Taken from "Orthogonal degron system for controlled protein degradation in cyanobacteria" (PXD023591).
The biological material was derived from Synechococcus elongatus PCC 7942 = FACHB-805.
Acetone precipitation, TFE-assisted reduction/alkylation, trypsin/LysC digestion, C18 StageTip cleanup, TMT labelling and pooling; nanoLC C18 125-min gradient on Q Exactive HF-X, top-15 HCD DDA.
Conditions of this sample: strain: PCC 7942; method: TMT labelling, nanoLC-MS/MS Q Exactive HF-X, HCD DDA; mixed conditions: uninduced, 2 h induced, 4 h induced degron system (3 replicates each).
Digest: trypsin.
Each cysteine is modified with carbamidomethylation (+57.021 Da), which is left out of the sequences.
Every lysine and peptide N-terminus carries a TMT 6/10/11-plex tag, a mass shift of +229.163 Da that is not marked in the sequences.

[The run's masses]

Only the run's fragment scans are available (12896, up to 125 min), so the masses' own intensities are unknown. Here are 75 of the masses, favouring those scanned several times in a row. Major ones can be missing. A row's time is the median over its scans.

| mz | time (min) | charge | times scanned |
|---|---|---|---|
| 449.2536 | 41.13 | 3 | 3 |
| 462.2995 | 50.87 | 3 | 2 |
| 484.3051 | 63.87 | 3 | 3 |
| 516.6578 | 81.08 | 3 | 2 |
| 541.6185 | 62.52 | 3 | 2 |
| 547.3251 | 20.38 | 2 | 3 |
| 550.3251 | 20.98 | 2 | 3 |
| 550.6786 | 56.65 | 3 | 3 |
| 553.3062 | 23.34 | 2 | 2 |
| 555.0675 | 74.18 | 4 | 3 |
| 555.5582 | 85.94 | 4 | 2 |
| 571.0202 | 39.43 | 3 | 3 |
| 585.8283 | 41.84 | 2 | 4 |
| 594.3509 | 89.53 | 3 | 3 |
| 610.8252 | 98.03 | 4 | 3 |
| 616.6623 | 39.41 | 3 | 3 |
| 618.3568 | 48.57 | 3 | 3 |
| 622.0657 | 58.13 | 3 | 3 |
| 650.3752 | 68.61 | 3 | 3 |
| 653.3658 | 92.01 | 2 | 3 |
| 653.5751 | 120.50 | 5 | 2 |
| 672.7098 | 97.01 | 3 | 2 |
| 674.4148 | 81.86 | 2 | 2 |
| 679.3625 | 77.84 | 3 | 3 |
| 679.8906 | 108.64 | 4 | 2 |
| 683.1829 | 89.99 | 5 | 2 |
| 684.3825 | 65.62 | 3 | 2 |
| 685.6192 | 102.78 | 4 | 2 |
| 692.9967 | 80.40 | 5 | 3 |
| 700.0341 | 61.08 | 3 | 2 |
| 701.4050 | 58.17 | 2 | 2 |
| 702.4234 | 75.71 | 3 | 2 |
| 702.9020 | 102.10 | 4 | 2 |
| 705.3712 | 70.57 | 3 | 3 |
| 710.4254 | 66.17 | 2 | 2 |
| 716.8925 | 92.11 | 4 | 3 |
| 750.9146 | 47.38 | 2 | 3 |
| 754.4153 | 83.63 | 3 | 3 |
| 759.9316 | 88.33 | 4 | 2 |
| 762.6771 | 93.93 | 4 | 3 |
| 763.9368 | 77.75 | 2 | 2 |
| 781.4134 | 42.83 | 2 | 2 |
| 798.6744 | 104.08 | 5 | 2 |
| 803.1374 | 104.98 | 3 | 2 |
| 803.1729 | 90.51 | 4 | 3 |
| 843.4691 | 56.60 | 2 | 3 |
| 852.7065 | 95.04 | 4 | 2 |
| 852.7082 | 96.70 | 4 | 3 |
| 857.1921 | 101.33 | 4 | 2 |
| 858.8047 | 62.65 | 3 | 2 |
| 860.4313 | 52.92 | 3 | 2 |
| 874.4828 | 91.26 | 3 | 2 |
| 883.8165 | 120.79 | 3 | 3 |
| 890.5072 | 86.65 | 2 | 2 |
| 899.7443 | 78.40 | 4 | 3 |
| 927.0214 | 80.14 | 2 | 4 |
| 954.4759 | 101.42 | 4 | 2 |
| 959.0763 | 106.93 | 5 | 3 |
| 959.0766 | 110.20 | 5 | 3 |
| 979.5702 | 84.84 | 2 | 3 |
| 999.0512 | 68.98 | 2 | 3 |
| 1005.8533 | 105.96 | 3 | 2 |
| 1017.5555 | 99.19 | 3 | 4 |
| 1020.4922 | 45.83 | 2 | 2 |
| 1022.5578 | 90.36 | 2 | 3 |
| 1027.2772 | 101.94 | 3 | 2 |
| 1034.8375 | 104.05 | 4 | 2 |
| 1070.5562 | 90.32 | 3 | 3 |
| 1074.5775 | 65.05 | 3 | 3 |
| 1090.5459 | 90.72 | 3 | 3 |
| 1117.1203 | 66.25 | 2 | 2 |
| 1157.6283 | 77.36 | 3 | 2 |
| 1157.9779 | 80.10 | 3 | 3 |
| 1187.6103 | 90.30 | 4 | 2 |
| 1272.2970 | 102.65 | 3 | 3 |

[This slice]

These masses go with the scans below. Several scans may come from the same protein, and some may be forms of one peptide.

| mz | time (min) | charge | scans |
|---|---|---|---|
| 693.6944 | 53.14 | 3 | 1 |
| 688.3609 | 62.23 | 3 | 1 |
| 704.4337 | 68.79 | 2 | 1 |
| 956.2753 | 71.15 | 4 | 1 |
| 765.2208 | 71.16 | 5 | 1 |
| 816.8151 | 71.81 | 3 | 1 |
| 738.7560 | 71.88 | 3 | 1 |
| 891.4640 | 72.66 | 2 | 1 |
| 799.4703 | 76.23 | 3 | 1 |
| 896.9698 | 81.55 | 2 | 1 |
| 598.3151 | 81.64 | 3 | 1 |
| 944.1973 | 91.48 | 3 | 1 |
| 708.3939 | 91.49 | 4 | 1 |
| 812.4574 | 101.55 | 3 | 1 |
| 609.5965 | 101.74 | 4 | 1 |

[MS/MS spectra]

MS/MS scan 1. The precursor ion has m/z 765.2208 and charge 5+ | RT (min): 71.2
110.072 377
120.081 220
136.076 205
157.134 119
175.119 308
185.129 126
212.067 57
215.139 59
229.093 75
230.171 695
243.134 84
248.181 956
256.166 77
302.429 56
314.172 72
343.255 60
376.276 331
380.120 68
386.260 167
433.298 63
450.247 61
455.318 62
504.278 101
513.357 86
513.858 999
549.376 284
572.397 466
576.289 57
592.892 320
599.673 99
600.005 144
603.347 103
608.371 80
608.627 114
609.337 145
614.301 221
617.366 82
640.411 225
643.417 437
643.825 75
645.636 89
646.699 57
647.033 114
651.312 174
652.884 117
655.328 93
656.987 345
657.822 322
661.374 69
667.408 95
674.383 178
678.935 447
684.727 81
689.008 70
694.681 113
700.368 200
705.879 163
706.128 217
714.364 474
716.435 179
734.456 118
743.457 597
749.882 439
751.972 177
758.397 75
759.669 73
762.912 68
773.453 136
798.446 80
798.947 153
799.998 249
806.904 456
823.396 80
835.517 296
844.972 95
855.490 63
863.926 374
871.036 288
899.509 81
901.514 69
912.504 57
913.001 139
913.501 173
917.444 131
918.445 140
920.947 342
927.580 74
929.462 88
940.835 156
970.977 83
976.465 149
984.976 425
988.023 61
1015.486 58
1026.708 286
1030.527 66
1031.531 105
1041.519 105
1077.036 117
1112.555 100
Sequences that fit: {"FYDRLETCIANNNQLAAIEATSAPKPVK": "99%"}
Protein: Magnesium-protoporphyrin IX monomethyl ester [oxidative] cyclase (acsF, Q31LY2)
What each peak is: {"Imm-F": 120.08, "Imm-Y": 136.08, "IA-CO internal": 157.13, "IA internal": 185.13, "LE-CO internal": 215.14, "NN internal": 229.09, "tag ion": 230.17, "LE internal": 243.13, "LAA internal": 256.17, "AIE internal": 314.17, "y1+": 376.28, "PK internal": 455.32, "y5++": 513.86, "y6++": 549.38, "y3+": 572.40, "y7++": 592.89, "y8++": 643.42, "b3+": 655.33, "b8++": 657.82, "y9++": 678.94, "b9++": 714.36, "y10-H2O++": 734.46, "y10++": 743.46, "b10++": 749.88, "y11++": 800.00, "b11++": 806.90, "y12++": 835.52, "b12++": 863.93, "y13++": 871.04, "b13++": 920.95, "y14++": 927.58, "b14-NH3++": 976.47, "b14++": 984.98, "y5+": 1026.71, "b15++": 1041.52, "b16++": 1077.04, "b17++": 1112.56}

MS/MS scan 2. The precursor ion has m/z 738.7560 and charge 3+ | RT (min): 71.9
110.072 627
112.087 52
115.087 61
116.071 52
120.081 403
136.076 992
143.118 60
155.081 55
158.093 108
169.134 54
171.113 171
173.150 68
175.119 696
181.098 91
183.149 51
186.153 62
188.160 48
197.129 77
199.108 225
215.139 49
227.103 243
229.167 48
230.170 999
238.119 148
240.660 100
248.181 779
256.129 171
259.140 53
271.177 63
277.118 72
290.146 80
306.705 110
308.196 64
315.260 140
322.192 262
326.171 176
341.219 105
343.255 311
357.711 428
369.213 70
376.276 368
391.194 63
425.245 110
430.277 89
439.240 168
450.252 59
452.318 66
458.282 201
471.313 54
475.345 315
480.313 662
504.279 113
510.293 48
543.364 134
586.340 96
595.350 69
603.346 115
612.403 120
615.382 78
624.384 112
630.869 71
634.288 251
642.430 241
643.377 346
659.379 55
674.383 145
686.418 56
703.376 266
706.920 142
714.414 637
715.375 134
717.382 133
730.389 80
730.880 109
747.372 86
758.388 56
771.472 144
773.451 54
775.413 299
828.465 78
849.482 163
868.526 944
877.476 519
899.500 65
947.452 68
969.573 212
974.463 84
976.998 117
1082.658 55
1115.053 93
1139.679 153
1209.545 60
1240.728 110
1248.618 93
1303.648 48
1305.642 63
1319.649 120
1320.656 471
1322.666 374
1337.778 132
Sequences that fit: {"IHYAYPTGLTPEVIAAIR": "99%"}
Protein: Ribosomal protein uS12 methylthiotransferase RimO (rimO, Q935Y2)
What each peak is: {"Imm-H": 110.07, "Imm-R-NH3": 112.09, "Imm-Y": 136.08, "GL-CO internal": 143.12, "y1-NH3+": 158.09, "GL internal": 171.11, "y1+": 175.12, "PT-H2O internal": 181.10, "LT-H2O internal": 197.13, "PT internal": 199.11, "LT internal": 215.14, "PE internal": 227.10, "tag ion": 230.17, "PTG-H2O internal": 238.12, "b2++": 240.66, "PTG internal": 256.13, "y2-NH3+": 271.18, "a1+": 315.26, "b3++": 322.19, "PEV internal": 326.17, "b1+": 343.26, "b4++": 357.71, "PTGL internal": 369.21, "y4+": 430.28, "b5++": 439.24, "a2+": 452.32, "b2+": 480.31, "PEVIA internal": 510.29, "y5+": 543.36, "a3+": 615.38, "y6+": 642.43, "b3+": 643.38, "a4+": 686.42, "b4+": 714.41, "y7+": 771.47, "a5+": 849.48, "y8+": 868.53, "b5+": 877.48, "y9+": 969.57, "y10+": 1082.66, "y11+": 1139.68, "y12+": 1240.73, "y13+": 1337.78}

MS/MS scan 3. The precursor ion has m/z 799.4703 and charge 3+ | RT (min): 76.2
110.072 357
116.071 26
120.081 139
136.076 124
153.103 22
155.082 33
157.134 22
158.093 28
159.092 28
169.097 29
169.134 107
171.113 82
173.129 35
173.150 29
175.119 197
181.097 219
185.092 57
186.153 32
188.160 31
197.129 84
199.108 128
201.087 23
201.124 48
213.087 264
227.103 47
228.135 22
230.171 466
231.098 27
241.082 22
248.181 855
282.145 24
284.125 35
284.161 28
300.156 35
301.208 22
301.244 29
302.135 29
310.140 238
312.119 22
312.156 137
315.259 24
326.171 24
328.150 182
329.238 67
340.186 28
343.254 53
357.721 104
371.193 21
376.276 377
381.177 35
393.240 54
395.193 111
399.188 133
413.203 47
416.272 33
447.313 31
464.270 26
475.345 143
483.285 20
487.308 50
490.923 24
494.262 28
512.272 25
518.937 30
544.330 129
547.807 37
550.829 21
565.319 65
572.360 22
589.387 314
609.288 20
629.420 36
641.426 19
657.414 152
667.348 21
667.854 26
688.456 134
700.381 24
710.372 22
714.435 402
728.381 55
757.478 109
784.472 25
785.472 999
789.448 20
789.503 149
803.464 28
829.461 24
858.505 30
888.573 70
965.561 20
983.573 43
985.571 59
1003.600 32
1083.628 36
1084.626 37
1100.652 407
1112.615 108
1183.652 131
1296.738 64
Sequences that fit: {"VSAGLGAPTEALPDVTVNVK": "99%"}
Protein: Cytochrome c oxidase subunit 2 (Synpcc7942_2602, Q31JY7)
What each peak is: {"AP internal": 169.10, "GL internal": 171.11, "VT-CO internal": 173.13, "PT-H2O internal": 181.10, "PD-CO internal": 185.09, "PT internal": 199.11, "EA internal": 201.09, "VT internal": 201.12, "PD internal": 213.09, "GLG internal": 228.14, "tag ion": 230.17, "TE internal": 231.10, "TEA-H2O internal": 284.13, "a1+": 301.24, "TEA internal": 302.14, "PTE-H2O internal": 310.14, "PDV internal": 312.16, "LPD internal": 326.17, "PTE internal": 328.15, "b1+": 329.24, "y1+": 376.28, "APTE internal": 399.19, "PDVT internal": 413.20, "b2+": 416.27, "y2+": 475.35, "b3+": 487.31, "PTEAL internal": 512.27, "b4+": 544.33, "y8++": 550.83, "y3-NH3+": 572.36, "y3+": 589.39, "a5+": 629.42, "b5+": 657.41, "y4+": 688.46, "b6+": 714.44, "a7+": 757.48, "b7+": 785.47, "y5+": 789.50, "y6+": 888.57, "b9-H2O+": 965.56, "b9+": 983.57, "y7+": 1003.60, "y8-NH3+": 1083.63, "a10+": 1084.63, "y8+": 1100.65, "b10+": 1112.62, "b11+": 1183.65, "b12+": 1296.74}

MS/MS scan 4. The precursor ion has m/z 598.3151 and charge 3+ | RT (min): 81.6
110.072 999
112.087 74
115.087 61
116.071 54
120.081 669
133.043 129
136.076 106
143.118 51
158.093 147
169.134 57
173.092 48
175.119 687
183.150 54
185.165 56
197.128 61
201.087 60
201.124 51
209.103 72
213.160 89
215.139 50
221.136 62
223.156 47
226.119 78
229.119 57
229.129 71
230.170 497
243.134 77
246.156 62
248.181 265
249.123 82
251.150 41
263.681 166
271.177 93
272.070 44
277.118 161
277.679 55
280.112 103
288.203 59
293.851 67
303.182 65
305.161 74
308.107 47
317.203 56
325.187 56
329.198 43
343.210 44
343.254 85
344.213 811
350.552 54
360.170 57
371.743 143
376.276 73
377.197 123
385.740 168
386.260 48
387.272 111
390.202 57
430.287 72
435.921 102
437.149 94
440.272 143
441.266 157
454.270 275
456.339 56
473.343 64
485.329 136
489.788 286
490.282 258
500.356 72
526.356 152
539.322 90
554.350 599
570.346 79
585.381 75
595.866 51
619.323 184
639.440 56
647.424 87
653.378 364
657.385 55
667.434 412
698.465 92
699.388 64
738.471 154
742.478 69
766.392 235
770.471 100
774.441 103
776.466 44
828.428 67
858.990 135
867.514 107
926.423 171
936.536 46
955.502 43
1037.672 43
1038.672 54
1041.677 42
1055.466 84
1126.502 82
Sequences that fit: {"NPLLAECFELMAR": "99%"}
Protein: Magnesium-protoporphyrin IX monomethyl ester [oxidative] cyclase (acsF, Q31LY2)
What each peak is: {"Imm-R-NH3": 112.09, "Imm-F": 120.08, "Imm-C(cam)": 133.04, "y1-NH3+": 158.09, "y1+": 175.12, "y2-NH3+": 229.13, "tag ion": 230.17, "y2+": 246.16, "b1+": 344.21, "y3-NH3+": 360.17, "y3+": 377.20, "FEL internal": 390.20, "ECF internal": 437.15, "b2+": 441.27, "y4+": 490.28, "a3+": 526.36, "b3+": 554.35, "y5+": 619.32, "a4+": 639.44, "b4+": 667.43, "b5+": 738.47, "y6+": 766.39, "b6+": 867.51, "y7+": 926.42, "y8+": 1055.47, "y9+": 1126.50}

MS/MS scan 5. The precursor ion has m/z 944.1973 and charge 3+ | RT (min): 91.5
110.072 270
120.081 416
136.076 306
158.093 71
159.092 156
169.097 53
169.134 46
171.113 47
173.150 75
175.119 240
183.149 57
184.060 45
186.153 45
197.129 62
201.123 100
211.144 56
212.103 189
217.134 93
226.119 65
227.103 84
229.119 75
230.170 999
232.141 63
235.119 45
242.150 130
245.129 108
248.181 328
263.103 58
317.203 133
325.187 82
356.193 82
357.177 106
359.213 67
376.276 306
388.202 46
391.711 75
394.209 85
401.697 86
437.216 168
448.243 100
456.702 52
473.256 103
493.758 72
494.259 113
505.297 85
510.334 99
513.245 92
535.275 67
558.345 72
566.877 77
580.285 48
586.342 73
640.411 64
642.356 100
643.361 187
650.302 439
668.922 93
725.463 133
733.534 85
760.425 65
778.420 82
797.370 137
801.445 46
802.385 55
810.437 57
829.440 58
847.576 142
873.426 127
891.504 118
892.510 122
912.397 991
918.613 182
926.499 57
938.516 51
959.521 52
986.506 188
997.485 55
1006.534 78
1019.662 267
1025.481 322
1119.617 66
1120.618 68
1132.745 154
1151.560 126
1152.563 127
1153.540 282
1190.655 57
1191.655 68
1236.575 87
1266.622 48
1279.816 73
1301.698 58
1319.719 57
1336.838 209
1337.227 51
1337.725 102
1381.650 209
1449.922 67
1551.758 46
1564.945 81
Sequences that fit: {"SMSDFDLQLDLGFLTANKK": "99%"}
Protein: Magnesium-protoporphyrin IX monomethyl ester [oxidative] cyclase (acsF, Q31LY2)
What each peak is: {"Imm-F": 120.08, "LG internal": 171.11, "DL-CO internal": 201.12, "DL internal": 229.12, "tag ion": 230.17, "LQ internal": 242.15, "DF internal": 263.10, "b1+": 317.20, "DLQ internal": 357.18, "y1+": 376.28, "b2+": 448.24, "y5++": 510.33, "b3+": 535.28, "y6++": 566.88, "y7++": 640.41, "b4+": 650.30, "y8++": 668.92, "y9++": 725.46, "y2+": 733.53, "b5+": 797.37, "y3+": 847.58, "b6+": 912.40, "y4+": 918.61, "prec-NH3+++": 938.52, "a7+": 997.49, "y5+": 1019.66, "b7+": 1025.48, "y6+": 1132.75, "b8+": 1153.54, "b9+": 1266.62, "y7+": 1279.82, "y8+": 1336.84, "b10+": 1381.65, "y9+": 1449.92, "b12+": 1551.76, "y10+": 1564.95}

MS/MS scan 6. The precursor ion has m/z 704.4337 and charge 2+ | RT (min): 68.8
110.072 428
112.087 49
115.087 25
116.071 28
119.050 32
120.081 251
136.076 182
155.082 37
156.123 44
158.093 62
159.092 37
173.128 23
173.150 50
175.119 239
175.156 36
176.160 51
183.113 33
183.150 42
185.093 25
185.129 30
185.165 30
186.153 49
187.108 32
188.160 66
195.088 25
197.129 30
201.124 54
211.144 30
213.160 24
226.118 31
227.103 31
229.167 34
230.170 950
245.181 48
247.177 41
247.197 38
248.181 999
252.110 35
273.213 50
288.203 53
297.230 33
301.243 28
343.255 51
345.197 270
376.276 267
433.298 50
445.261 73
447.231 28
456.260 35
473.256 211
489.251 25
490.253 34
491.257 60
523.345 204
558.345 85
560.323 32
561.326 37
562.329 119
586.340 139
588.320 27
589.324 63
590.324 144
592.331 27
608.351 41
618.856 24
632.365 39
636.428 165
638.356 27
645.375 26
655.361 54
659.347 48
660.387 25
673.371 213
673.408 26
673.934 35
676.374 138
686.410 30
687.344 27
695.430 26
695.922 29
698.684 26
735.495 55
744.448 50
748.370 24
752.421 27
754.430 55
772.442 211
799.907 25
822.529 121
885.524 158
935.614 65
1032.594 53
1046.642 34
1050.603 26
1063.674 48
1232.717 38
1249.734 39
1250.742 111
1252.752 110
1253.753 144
Sequences that fit: {"DQLSVIFK": "99%"}
Protein: Adaptive-response sensory kinase SasA (sasA, Q06904)
What each peak is: {"Imm-F": 120.08, "tag ion": 230.17, "b1+": 345.20, "y1+": 376.28, "a2+": 445.26, "b2+": 473.26, "y2+": 523.35, "a3+": 558.35, "b3+": 586.34, "y3+": 636.43, "a4+": 645.38, "b4-H2O+": 655.36, "b4+": 673.37, "prec-H2O++": 695.43, "prec-NH3++": 695.92, "y4+": 735.50, "a5+": 744.45, "b5-H2O+": 754.43, "b5+": 772.44, "y5+": 822.53, "b6+": 885.52, "y6+": 935.61, "b7+": 1032.59, "y7-NH3+": 1046.64, "y7+": 1063.67}

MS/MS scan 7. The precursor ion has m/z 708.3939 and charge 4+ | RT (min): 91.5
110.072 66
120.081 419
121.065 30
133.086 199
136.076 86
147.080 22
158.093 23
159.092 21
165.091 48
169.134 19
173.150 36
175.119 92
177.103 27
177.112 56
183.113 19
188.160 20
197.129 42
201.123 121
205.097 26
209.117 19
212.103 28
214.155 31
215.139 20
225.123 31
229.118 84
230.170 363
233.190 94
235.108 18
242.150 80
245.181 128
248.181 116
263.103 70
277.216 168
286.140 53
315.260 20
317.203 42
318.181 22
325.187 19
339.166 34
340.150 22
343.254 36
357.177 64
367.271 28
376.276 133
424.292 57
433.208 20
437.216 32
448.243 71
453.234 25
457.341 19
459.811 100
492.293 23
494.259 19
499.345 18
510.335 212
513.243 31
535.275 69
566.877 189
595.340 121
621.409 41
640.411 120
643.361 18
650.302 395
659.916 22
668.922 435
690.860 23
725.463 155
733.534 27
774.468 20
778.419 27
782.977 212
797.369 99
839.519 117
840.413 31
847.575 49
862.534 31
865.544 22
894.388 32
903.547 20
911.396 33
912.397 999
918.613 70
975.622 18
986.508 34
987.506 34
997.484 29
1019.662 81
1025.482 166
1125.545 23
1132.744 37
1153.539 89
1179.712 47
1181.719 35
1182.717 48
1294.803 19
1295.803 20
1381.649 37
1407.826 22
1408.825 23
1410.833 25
Same neutral mass as scan 5, at another charge and at about the same time. The peaks in common include scan 5's y4+, y5+, y5++, y6+, y6++, y7++, y8++ and y9++.
Sequences that fit: {"SMSDFDLQLDLGFLTANKK": "99%"}
Protein: Magnesium-protoporphyrin IX monomethyl ester [oxidative] cyclase (acsF, Q31LY2)
What each peak is: {"Imm-F": 120.08, "GF-CO internal": 177.10, "LT-H2O internal": 197.13, "DL-CO internal": 201.12, "GF internal": 205.10, "LQ-CO internal": 214.16, "LT internal": 215.14, "DL internal": 229.12, "tag ion": 230.17, "DF-CO internal": 235.11, "LQ internal": 242.15, "y2+++": 245.18, "DF internal": 263.10, "DLG internal": 286.14, "b1+": 317.20, "LGF internal": 318.18, "DLQ internal": 357.18, "y2++": 367.27, "y1+": 376.28, "y3++": 424.29, "DLGF internal": 433.21, "b2+": 448.24, "y4++": 459.81, "y5++": 510.34, "b3+": 535.28, "y6++": 566.88, "y7++": 640.41, "b4+": 650.30, "y8-H2O++": 659.92, "y8++": 668.92, "y9++": 725.46, "y2+": 733.53, "y10-NH3++": 774.47, "y10++": 782.98, "b5+": 797.37, "y11++": 839.52, "y3+": 847.58, "b6-H2O+": 894.39, "y12++": 903.55, "b6+": 912.40, "y4+": 918.61, "a7+": 997.48, "y5+": 1019.66, "b7+": 1025.48, "a8+": 1125.55, "y6+": 1132.74, "b8+": 1153.54, "b10+": 1381.65}

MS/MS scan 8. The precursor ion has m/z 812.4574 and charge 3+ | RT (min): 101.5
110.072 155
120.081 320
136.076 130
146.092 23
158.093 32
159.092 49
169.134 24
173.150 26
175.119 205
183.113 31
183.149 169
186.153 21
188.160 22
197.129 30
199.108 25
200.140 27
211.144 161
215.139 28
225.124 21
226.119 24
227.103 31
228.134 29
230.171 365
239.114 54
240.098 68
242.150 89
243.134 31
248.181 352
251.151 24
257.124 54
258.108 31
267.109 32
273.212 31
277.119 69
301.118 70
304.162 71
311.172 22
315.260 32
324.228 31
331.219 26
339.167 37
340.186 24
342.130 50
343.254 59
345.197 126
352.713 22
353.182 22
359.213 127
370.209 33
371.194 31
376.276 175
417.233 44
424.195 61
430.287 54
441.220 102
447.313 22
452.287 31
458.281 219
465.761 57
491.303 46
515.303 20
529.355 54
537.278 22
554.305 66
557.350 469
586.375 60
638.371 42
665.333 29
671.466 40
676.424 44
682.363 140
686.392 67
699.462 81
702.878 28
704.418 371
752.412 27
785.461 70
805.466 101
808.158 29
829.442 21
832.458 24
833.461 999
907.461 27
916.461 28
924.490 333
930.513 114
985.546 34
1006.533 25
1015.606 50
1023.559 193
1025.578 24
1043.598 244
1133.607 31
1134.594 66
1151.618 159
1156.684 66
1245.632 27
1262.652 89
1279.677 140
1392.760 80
Sequences that fit: {"EVVFEPLLQQVLEQLHER": "99%"}
Protein: Adaptive-response sensory kinase SasA (sasA, Q06904)
What each peak is: {"Imm-H": 110.07, "Imm-F": 120.08, "y1-NH3+": 158.09, "y1+": 175.12, "PL-CO internal": 183.15, "EP-CO internal": 199.11, "QV-CO internal": 200.14, "PL internal": 211.14, "LE-CO internal": 215.14, "LE-H2O internal": 225.12, "EP internal": 227.10, "QV internal": 228.13, "tag ion": 230.17, "HE-CO internal": 239.11, "EQ-H2O internal": 240.10, "LQ internal": 242.15, "LE internal": 243.13, "LH internal": 251.15, "QQ internal": 257.12, "EQ internal": 258.11, "HE internal": 267.11, "FE internal": 277.12, "y2+": 304.16, "PLL internal": 324.23, "a1+": 331.22, "EPL internal": 340.19, "LEQ-H2O internal": 353.18, "b1+": 359.21, "LQQ internal": 370.21, "LEQ internal": 371.19, "y3-NH3+": 424.20, "a2+": 430.29, "y3+": 441.22, "PLLQ internal": 452.29, "b2+": 458.28, "a3+": 529.36, "y4-NH3+": 537.28, "y4+": 554.31, "b3+": 557.35, "y5-NH3+": 665.33, "a4+": 676.42, "y5+": 682.36, "b4+": 704.42, "a5+": 805.47, "b5+": 833.46, "y7-NH3+": 907.46, "y7+": 924.49, "b6+": 930.51, "y8-NH3+": 1006.53, "a7+": 1015.61, "y8+": 1023.56, "b7-H2O+": 1025.58, "b7+": 1043.60, "y9-H2O+": 1133.61, "y9-NH3+": 1134.59, "y9+": 1151.62, "b8+": 1156.68, "y10-NH3+": 1262.65, "y10+": 1279.68, "y11+": 1392.76}

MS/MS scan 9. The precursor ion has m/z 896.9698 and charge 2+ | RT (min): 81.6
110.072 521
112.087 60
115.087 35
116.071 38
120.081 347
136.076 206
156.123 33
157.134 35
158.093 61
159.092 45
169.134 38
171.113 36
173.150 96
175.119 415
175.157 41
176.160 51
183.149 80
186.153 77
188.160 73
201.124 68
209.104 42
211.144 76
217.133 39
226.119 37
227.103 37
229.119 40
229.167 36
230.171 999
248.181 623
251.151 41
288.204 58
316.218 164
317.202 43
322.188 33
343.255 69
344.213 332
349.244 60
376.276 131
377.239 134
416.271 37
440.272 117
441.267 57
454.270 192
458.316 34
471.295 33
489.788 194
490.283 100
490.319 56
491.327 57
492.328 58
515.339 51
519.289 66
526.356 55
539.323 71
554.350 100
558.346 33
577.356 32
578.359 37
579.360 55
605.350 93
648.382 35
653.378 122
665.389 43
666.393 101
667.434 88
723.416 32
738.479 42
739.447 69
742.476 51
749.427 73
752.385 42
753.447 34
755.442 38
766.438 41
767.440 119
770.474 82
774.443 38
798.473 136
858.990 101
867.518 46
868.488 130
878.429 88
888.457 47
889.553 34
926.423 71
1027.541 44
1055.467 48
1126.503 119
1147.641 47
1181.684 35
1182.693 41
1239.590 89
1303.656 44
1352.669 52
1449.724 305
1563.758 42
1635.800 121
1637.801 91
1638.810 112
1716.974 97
Same neutral mass as scan 4, at another charge and at about the same time. Recurring here: scan 4's b4+, b5+, b6+, y1+, y4+, y7+, y8+ and y9+.
Sequences that fit: {"NPLLAECFELMAR": "99%"}
Protein: Magnesium-protoporphyrin IX monomethyl ester [oxidative] cyclase (acsF, Q31LY2)
What each peak is: {"Imm-R-NH3": 112.09, "Imm-F": 120.08, "y1-NH3+": 158.09, "y1+": 175.12, "tag ion": 230.17, "a1+": 316.22, "b1+": 344.21, "b2+": 441.27, "y4+": 490.28, "a3+": 526.36, "b3+": 554.35, "b4+": 667.43, "b5+": 738.48, "b6+": 867.52, "prec-NH3++": 888.46, "y7+": 926.42, "b7+": 1027.54, "y8+": 1055.47, "y9+": 1126.50, "y10+": 1239.59, "b9+": 1303.66, "y11+": 1352.67, "y12+": 1449.72}

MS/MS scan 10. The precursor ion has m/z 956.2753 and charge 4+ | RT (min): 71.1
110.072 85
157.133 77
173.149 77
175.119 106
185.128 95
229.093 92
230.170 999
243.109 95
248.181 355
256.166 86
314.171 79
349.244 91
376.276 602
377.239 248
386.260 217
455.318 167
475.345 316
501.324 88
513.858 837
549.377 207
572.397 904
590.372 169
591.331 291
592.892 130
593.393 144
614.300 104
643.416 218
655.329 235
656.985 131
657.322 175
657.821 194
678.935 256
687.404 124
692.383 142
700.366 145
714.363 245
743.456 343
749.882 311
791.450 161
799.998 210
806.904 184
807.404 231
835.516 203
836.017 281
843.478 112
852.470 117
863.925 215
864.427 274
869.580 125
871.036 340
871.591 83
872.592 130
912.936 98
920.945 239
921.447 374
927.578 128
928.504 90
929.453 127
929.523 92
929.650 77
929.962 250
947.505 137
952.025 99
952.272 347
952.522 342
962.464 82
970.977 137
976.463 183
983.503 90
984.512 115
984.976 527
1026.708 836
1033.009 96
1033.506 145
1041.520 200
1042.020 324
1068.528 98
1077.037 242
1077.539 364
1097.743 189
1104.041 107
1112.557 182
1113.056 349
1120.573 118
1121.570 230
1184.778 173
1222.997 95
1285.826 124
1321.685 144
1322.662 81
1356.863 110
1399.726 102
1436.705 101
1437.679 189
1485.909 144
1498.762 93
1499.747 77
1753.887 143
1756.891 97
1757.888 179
Same neutral mass as scan 1, at another charge and at about the same time. Shared peaks include that scan's y7++, y8++, y9++, y10++, y11++, y12++, y13++ and y14++.
Sequences that fit: {"FYDRLETCIANNNQLAAIEATSAPKPVK": "99%"}
Protein: Magnesium-protoporphyrin IX monomethyl ester [oxidative] cyclase (acsF, Q31LY2)
What each peak is: {"IA-CO internal": 157.13, "IA internal": 185.13, "NN internal": 229.09, "tag ion": 230.17, "NQ internal": 243.11, "LAA internal": 256.17, "AIE internal": 314.17, "a1+": 349.24, "y1+": 376.28, "b1+": 377.24, "PK internal": 455.32, "y2+": 475.35, "y5++": 513.86, "y6++": 549.38, "y3+": 572.40, "y7++": 592.89, "y7++ isotope": 593.39, "y8++": 643.42, "b3+": 655.33, "b8++": 657.82, "y9++": 678.94, "b9++": 714.36, "y10++": 743.46, "b10++": 749.88, "y11++": 800.00, "b11++": 806.90, "b11++ isotope": 807.40, "y12++": 835.52, "y12++ isotope": 836.02, "b12++": 863.93, "b12++ isotope": 864.43, "y13++": 871.04, "b13++": 920.95, "b13++ isotope": 921.45, "y14++": 927.58, "y4+": 929.65, "prec-NH3++++": 952.03, "prec-NH3++++ isotope": 952.27, "prec-NH3++++ 2nd isotope": 952.52, "b14-NH3++": 976.46, "b14++": 984.98, "y5+": 1026.71, "b15-NH3++": 1033.01, "b15-NH3++ isotope": 1033.51, "b15++": 1041.52, "b15++ isotope": 1042.02, "b16-NH3++": 1068.53, "b16++": 1077.04, "b16++ isotope": 1077.54, "y6+": 1097.74, "b17-NH3++": 1104.04, "b17++": 1112.56, "b17++ isotope": 1113.06, "y7+": 1184.78, "y8+": 1285.83, "y9+": 1356.86, "y10+": 1485.91, "b10+": 1498.76}
Apparently also in the isolation window: FVDTVHMFDDVK (2+), giving y3+ 590.37, b3+ 591.33, b4+ 692.38, b5+ 791.45, y5+ 852.47, b6+ 928.50, y6+ 983.50, y7+ 1120.57

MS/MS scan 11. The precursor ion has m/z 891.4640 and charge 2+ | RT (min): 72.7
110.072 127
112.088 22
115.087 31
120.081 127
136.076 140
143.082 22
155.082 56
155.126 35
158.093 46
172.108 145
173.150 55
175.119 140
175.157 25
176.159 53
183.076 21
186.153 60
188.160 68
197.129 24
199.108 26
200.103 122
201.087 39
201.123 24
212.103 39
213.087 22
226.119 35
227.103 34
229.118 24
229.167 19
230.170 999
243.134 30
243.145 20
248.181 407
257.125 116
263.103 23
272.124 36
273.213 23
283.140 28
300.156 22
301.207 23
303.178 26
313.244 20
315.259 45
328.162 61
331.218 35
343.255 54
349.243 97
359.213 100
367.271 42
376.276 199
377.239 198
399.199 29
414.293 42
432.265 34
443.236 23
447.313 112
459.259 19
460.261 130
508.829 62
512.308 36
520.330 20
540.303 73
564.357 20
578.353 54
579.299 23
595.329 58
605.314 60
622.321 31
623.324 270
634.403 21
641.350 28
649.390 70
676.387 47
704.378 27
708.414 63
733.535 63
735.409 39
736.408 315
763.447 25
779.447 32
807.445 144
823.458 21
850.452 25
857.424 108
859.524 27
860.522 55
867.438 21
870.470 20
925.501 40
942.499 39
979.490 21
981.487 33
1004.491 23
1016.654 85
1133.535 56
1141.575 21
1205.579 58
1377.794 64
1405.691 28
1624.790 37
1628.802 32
Sequences that fit: {"FYTTDFEAMAK": "99%"}
Protein: Magnesium-protoporphyrin IX monomethyl ester [oxidative] cyclase (acsF, Q31LY2)
What each peak is: {"Imm-F": 120.08, "Imm-Y": 136.08, "tag ion": 230.17, "a1+": 349.24, "y1+": 376.28, "b1+": 377.24, "y2+": 447.31, "a2+": 512.31, "b2+": 540.30, "y3+": 578.35, "b3+": 641.35, "y4+": 649.39, "b5+": 857.42, "y6+": 925.50, "b6+": 1004.49, "b7+": 1133.54, "y8+": 1141.58, "y10+": 1405.69}

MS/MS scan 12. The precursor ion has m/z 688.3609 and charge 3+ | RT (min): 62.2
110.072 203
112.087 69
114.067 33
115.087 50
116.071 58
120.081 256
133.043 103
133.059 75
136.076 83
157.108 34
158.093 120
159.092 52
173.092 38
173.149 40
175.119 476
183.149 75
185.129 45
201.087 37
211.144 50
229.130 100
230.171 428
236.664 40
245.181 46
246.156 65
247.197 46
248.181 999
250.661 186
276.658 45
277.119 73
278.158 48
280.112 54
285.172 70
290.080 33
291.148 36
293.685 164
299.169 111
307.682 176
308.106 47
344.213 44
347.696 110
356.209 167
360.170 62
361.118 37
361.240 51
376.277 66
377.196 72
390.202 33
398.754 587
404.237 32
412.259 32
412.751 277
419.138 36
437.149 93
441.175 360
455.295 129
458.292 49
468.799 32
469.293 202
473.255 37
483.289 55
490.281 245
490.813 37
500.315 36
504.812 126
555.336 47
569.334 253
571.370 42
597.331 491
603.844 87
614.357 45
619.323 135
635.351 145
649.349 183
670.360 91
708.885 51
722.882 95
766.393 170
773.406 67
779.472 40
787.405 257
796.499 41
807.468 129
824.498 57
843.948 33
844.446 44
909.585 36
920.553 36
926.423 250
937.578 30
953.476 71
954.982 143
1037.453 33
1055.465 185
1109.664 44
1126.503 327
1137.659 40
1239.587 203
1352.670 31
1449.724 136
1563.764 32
Against scan 9, this peptide measures about 270.14 Da heavier. Recurring here: that scan's y1+, y4+, y7+, y8+, y9+, y10+, y11+ and y12+. Moved by the same mass: that scan's b3+ to 824.50 (b5+ here), b4+ to 937.58 (b6+ here), b6+ to 1137.66 (b8+ here).
Sequences that fit: {"NRNPLLAECFELMAR": "99%"}
Protein: Magnesium-protoporphyrin IX monomethyl ester [oxidative] cyclase (acsF, Q31LY2)
What each peak is: {"Imm-R-NH3": 112.09, "Imm-F": 120.08, "Imm-C(cam)": 133.04, "y1-H2O+": 157.11, "y1-NH3+": 158.09, "AE-CO internal": 173.09, "y1+": 175.12, "PL-CO internal": 183.15, "LA internal": 185.13, "AE internal": 201.09, "PL internal": 211.14, "y2-NH3+": 229.13, "tag ion": 230.17, "y2+": 246.16, "b2++": 250.66, "FE internal": 277.12, "CF-CO internal": 280.11, "EC internal": 290.08, "b3-NH3++": 299.17, "b3++": 307.68, "CF internal": 308.11, "b1+": 344.21, "b4-NH3++": 347.70, "b4++": 356.21, "y3-NH3+": 360.17, "AEC internal": 361.12, "y3+": 377.20, "FEL internal": 390.20, "b5-NH3++": 404.24, "b5++": 412.75, "ECF-H2O internal": 419.14, "ECF internal": 437.15, "b6++": 469.29, "y4-NH3+": 473.26, "b2-NH3+": 483.29, "y4+": 490.28, "b2+": 500.32, "b7++": 504.81, "b8++": 569.33, "b3-NH3+": 597.33, "b3+": 614.36, "y5+": 619.32, "b9++": 649.35, "b10++": 722.88, "y6+": 766.39, "b11++": 787.41, "a5+": 796.50, "b5-NH3+": 807.47, "b5+": 824.50, "b12++": 843.95, "b12++ isotope": 844.45, "a6+": 909.59, "b6-NH3+": 920.55, "y7+": 926.42, "b6+": 937.58, "y8-H2O+": 1037.45, "y8+": 1055.47, "a8+": 1109.66, "y9+": 1126.50, "b8+": 1137.66, "y10+": 1239.59, "y11+": 1352.67, "y12+": 1449.72, "y13+": 1563.76}

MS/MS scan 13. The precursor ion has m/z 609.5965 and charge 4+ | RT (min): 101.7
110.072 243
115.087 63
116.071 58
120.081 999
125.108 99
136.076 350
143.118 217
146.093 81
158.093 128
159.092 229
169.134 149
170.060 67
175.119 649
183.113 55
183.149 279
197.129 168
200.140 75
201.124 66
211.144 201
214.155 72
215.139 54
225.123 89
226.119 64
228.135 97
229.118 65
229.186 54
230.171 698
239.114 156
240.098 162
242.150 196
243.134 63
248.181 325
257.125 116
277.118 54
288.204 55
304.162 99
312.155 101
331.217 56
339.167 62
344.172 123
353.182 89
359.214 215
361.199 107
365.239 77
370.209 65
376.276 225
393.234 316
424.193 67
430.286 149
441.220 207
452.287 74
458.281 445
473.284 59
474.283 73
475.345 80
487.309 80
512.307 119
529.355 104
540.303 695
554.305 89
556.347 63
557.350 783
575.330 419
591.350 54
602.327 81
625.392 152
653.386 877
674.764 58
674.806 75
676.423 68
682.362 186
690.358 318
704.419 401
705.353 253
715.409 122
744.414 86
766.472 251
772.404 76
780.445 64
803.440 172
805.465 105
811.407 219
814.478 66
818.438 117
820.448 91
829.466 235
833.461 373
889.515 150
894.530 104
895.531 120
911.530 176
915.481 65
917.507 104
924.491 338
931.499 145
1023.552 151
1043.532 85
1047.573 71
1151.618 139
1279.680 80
The same neutral mass as scan 8, in a different charge state and at about the same time. The peaks in common include scan 8's y2+, y3+, y4+, y5+, y7+, y8+, y9+ and y10+.
Sequences that fit: {"EVVFEPLLQQVLEQLHER": "99%"}
Protein: Adaptive-response sensory kinase SasA (sasA, Q06904)
What each peak is: {"Imm-H": 110.07, "Imm-F": 120.08, "y1-NH3+": 158.09, "y1+": 175.12, "tag ion": 230.17, "y2+": 304.16, "a1+": 331.22, "b1+": 359.21, "LQQ internal": 370.21, "y3-NH3+": 424.19, "a2+": 430.29, "y3+": 441.22, "PLLQ internal": 452.29, "b2+": 458.28, "a3+": 529.36, "y4+": 554.31, "b3+": 557.35, "a4+": 676.42, "y5+": 682.36, "b4+": 704.42, "y12-H2O++": 744.41, "a5+": 805.47, "y6+": 811.41, "b5+": 833.46, "y7+": 924.49, "y15-NH3++": 931.50, "y8+": 1023.55, "y9+": 1151.62, "y10+": 1279.68}

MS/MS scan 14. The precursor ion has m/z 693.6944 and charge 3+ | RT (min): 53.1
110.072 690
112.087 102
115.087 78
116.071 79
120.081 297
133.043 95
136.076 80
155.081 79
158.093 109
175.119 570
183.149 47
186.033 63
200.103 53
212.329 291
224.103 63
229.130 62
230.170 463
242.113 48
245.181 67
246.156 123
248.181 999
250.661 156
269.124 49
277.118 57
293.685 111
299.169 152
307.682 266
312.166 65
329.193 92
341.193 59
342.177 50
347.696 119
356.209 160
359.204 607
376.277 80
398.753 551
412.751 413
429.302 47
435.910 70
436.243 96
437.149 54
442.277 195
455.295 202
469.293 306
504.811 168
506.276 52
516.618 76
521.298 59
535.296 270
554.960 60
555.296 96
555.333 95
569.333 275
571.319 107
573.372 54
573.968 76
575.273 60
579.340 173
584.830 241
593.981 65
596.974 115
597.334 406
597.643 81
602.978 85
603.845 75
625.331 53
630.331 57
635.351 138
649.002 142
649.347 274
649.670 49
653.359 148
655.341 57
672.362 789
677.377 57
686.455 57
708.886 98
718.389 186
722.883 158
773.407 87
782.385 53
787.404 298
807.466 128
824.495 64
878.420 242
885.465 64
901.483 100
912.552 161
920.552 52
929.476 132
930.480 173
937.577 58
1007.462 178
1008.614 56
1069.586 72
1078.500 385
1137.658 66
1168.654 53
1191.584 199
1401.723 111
Against scan 12, the neutral mass is about 16.00 Da heavier. The peaks in common include that scan's b7++, b8+, b8++, b9++, b10++, b11++, y1+ and y2+. Moved by the same mass: that scan's y4+ to 506.28, y6+ to 782.39.
Sequences that fit: {"NRNPLLAECFELM[Oxidation]AR": "99%"}
Protein: Magnesium-protoporphyrin IX monomethyl ester [oxidative] cyclase (acsF, Q31LY2)
What each peak is: {"Imm-R-NH3": 112.09, "Imm-F": 120.08, "Imm-C(cam)": 133.04, "y1-NH3+": 158.09, "y1+": 175.12, "y2-NH3+": 229.13, "tag ion": 230.17, "y2+": 246.16, "b2++": 250.66, "b3-NH3++": 299.17, "b3++": 307.68, "y3-CH4SO+": 329.19, "b4-NH3++": 347.70, "b4++": 356.21, "b5++": 412.75, "ECF internal": 437.15, "y4-CH4SO+": 442.28, "b6++": 469.29, "b7++": 504.81, "y4+": 506.28, "b8++": 569.33, "y5-CH4SO+": 571.32, "b3-NH3+": 597.33, "b9++": 649.35, "prec-CH4SO+++": 672.36, "y6-CH4SO+": 718.39, "b10++": 722.88, "y6+": 782.39, "b11++": 787.40, "b5-NH3+": 807.47, "b5+": 824.50, "y7-CH4SO+": 878.42, "b6-NH3+": 920.55, "b6+": 937.58, "y8-CH4SO+": 1007.46, "b7+": 1008.61, "y9-CH4SO+": 1078.50, "b8+": 1137.66, "y10-CH4SO+": 1191.58, "y12-CH4SO+": 1401.72}

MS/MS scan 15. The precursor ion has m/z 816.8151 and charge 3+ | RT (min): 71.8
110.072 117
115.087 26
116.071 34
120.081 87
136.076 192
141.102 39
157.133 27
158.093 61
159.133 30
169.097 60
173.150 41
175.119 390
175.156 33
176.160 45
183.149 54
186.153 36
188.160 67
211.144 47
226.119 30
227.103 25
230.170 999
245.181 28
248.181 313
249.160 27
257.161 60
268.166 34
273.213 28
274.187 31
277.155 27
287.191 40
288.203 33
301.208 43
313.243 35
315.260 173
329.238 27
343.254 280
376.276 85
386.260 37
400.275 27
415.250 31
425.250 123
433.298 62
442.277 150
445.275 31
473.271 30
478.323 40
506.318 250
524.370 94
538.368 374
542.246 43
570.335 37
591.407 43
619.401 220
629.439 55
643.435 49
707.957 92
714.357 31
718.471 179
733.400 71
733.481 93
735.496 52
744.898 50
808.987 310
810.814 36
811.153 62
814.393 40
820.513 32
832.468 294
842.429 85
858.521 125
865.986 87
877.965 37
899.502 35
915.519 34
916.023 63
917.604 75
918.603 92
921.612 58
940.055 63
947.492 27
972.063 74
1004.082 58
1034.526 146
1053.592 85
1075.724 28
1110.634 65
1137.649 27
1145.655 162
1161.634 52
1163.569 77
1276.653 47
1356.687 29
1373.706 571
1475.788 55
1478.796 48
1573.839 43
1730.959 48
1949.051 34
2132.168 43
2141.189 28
Sequences that fit: {"LYLVKPLESDVYQPAVR": "99%"}
Protein: Magnesium-protoporphyrin IX monomethyl ester [oxidative] cyclase (acsF, Q31LY2)
What each peak is: {"Imm-Y": 136.08, "PA-CO internal": 141.10, "y1-NH3+": 158.09, "PA internal": 169.10, "y1+": 175.12, "PL-CO internal": 183.15, "PL internal": 211.14, "QP internal": 226.12, "tag ion": 230.17, "y2-NH3+": 257.16, "PAV internal": 268.17, "y2+": 274.19, "y5-NH3++": 277.16, "a1+": 315.26, "b1+": 343.25, "y4-NH3+": 425.25, "y4+": 442.28, "a2+": 478.32, "b2+": 506.32, "b5++": 538.37, "PLESD internal": 542.25, "y5+": 570.34, "a3+": 591.41, "b3+": 619.40, "b7++": 643.44, "b8++": 707.96, "b4+": 718.47, "y6+": 733.40, "YLVK internal": 733.48, "b10++": 808.99, "prec-H2O+++": 810.81, "prec-H2O+++ isotope": 811.15, "y7+": 832.47, "b11++": 858.52, "y13++": 865.99, "y14++": 915.52, "y14++ isotope": 916.02, "b12++": 940.06, "y8+": 947.49, "y15++": 972.06, "b13++": 1004.08, "y9+": 1034.53, "y16++": 1053.59, "b5+": 1075.72, "y10+": 1163.57, "y11+": 1276.65, "y12-NH3+": 1356.69, "y12+": 1373.71, "y13+": 1730.96}

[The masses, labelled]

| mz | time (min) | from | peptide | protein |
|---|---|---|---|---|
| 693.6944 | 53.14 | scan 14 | NRNPLLAECFELM[Oxidation]AR | acsF |
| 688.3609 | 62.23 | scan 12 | NRNPLLAECFELMAR | acsF |
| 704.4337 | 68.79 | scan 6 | DQLSVIFK | sasA |
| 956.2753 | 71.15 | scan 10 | FYDRLETCIANNNQLAAIEATSAPKPVK | acsF |
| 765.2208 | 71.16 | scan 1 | FYDRLETCIANNNQLAAIEATSAPKPVK | acsF |
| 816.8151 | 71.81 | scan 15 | LYLVKPLESDVYQPAVR | acsF |
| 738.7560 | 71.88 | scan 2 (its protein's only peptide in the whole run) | IHYAYPTGLTPEVIAAIR | rimO (rests on one peptide) |
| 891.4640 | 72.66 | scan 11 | FYTTDFEAMAK | acsF |
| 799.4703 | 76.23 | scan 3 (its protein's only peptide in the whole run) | VSAGLGAPTEALPDVTVNVK | Cytochrome c oxidase subunit 2 (Q31JY7) (rests on one peptide) |
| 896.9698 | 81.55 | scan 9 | NPLLAECFELMAR | acsF |
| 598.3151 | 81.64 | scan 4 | NPLLAECFELMAR | acsF |
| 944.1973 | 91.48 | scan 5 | SMSDFDLQLDLGFLTANKK | acsF |
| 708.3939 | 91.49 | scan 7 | SMSDFDLQLDLGFLTANKK | acsF |
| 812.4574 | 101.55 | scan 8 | EVVFEPLLQQVLEQLHER | sasA |
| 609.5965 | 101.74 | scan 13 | EVVFEPLLQQVLEQLHER | sasA |

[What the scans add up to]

- Scans 1, 4, 5, 7, 9, 10, 11, 12, 14 and 15: 6 peptides of Magnesium-protoporphyrin IX monomethyl ester [oxidative] cyclase (acsF, Q31LY2). These scans cover residues 30-40, 114-128, 140-158, 297-324 and 342-358 of its 358 residues.
- Scans 6, 8 and 13: 2 peptides of Adaptive-response sensory kinase SasA (sasA, Q06904). These scans cover residues 233-250 and 323-330 of its 387 residues.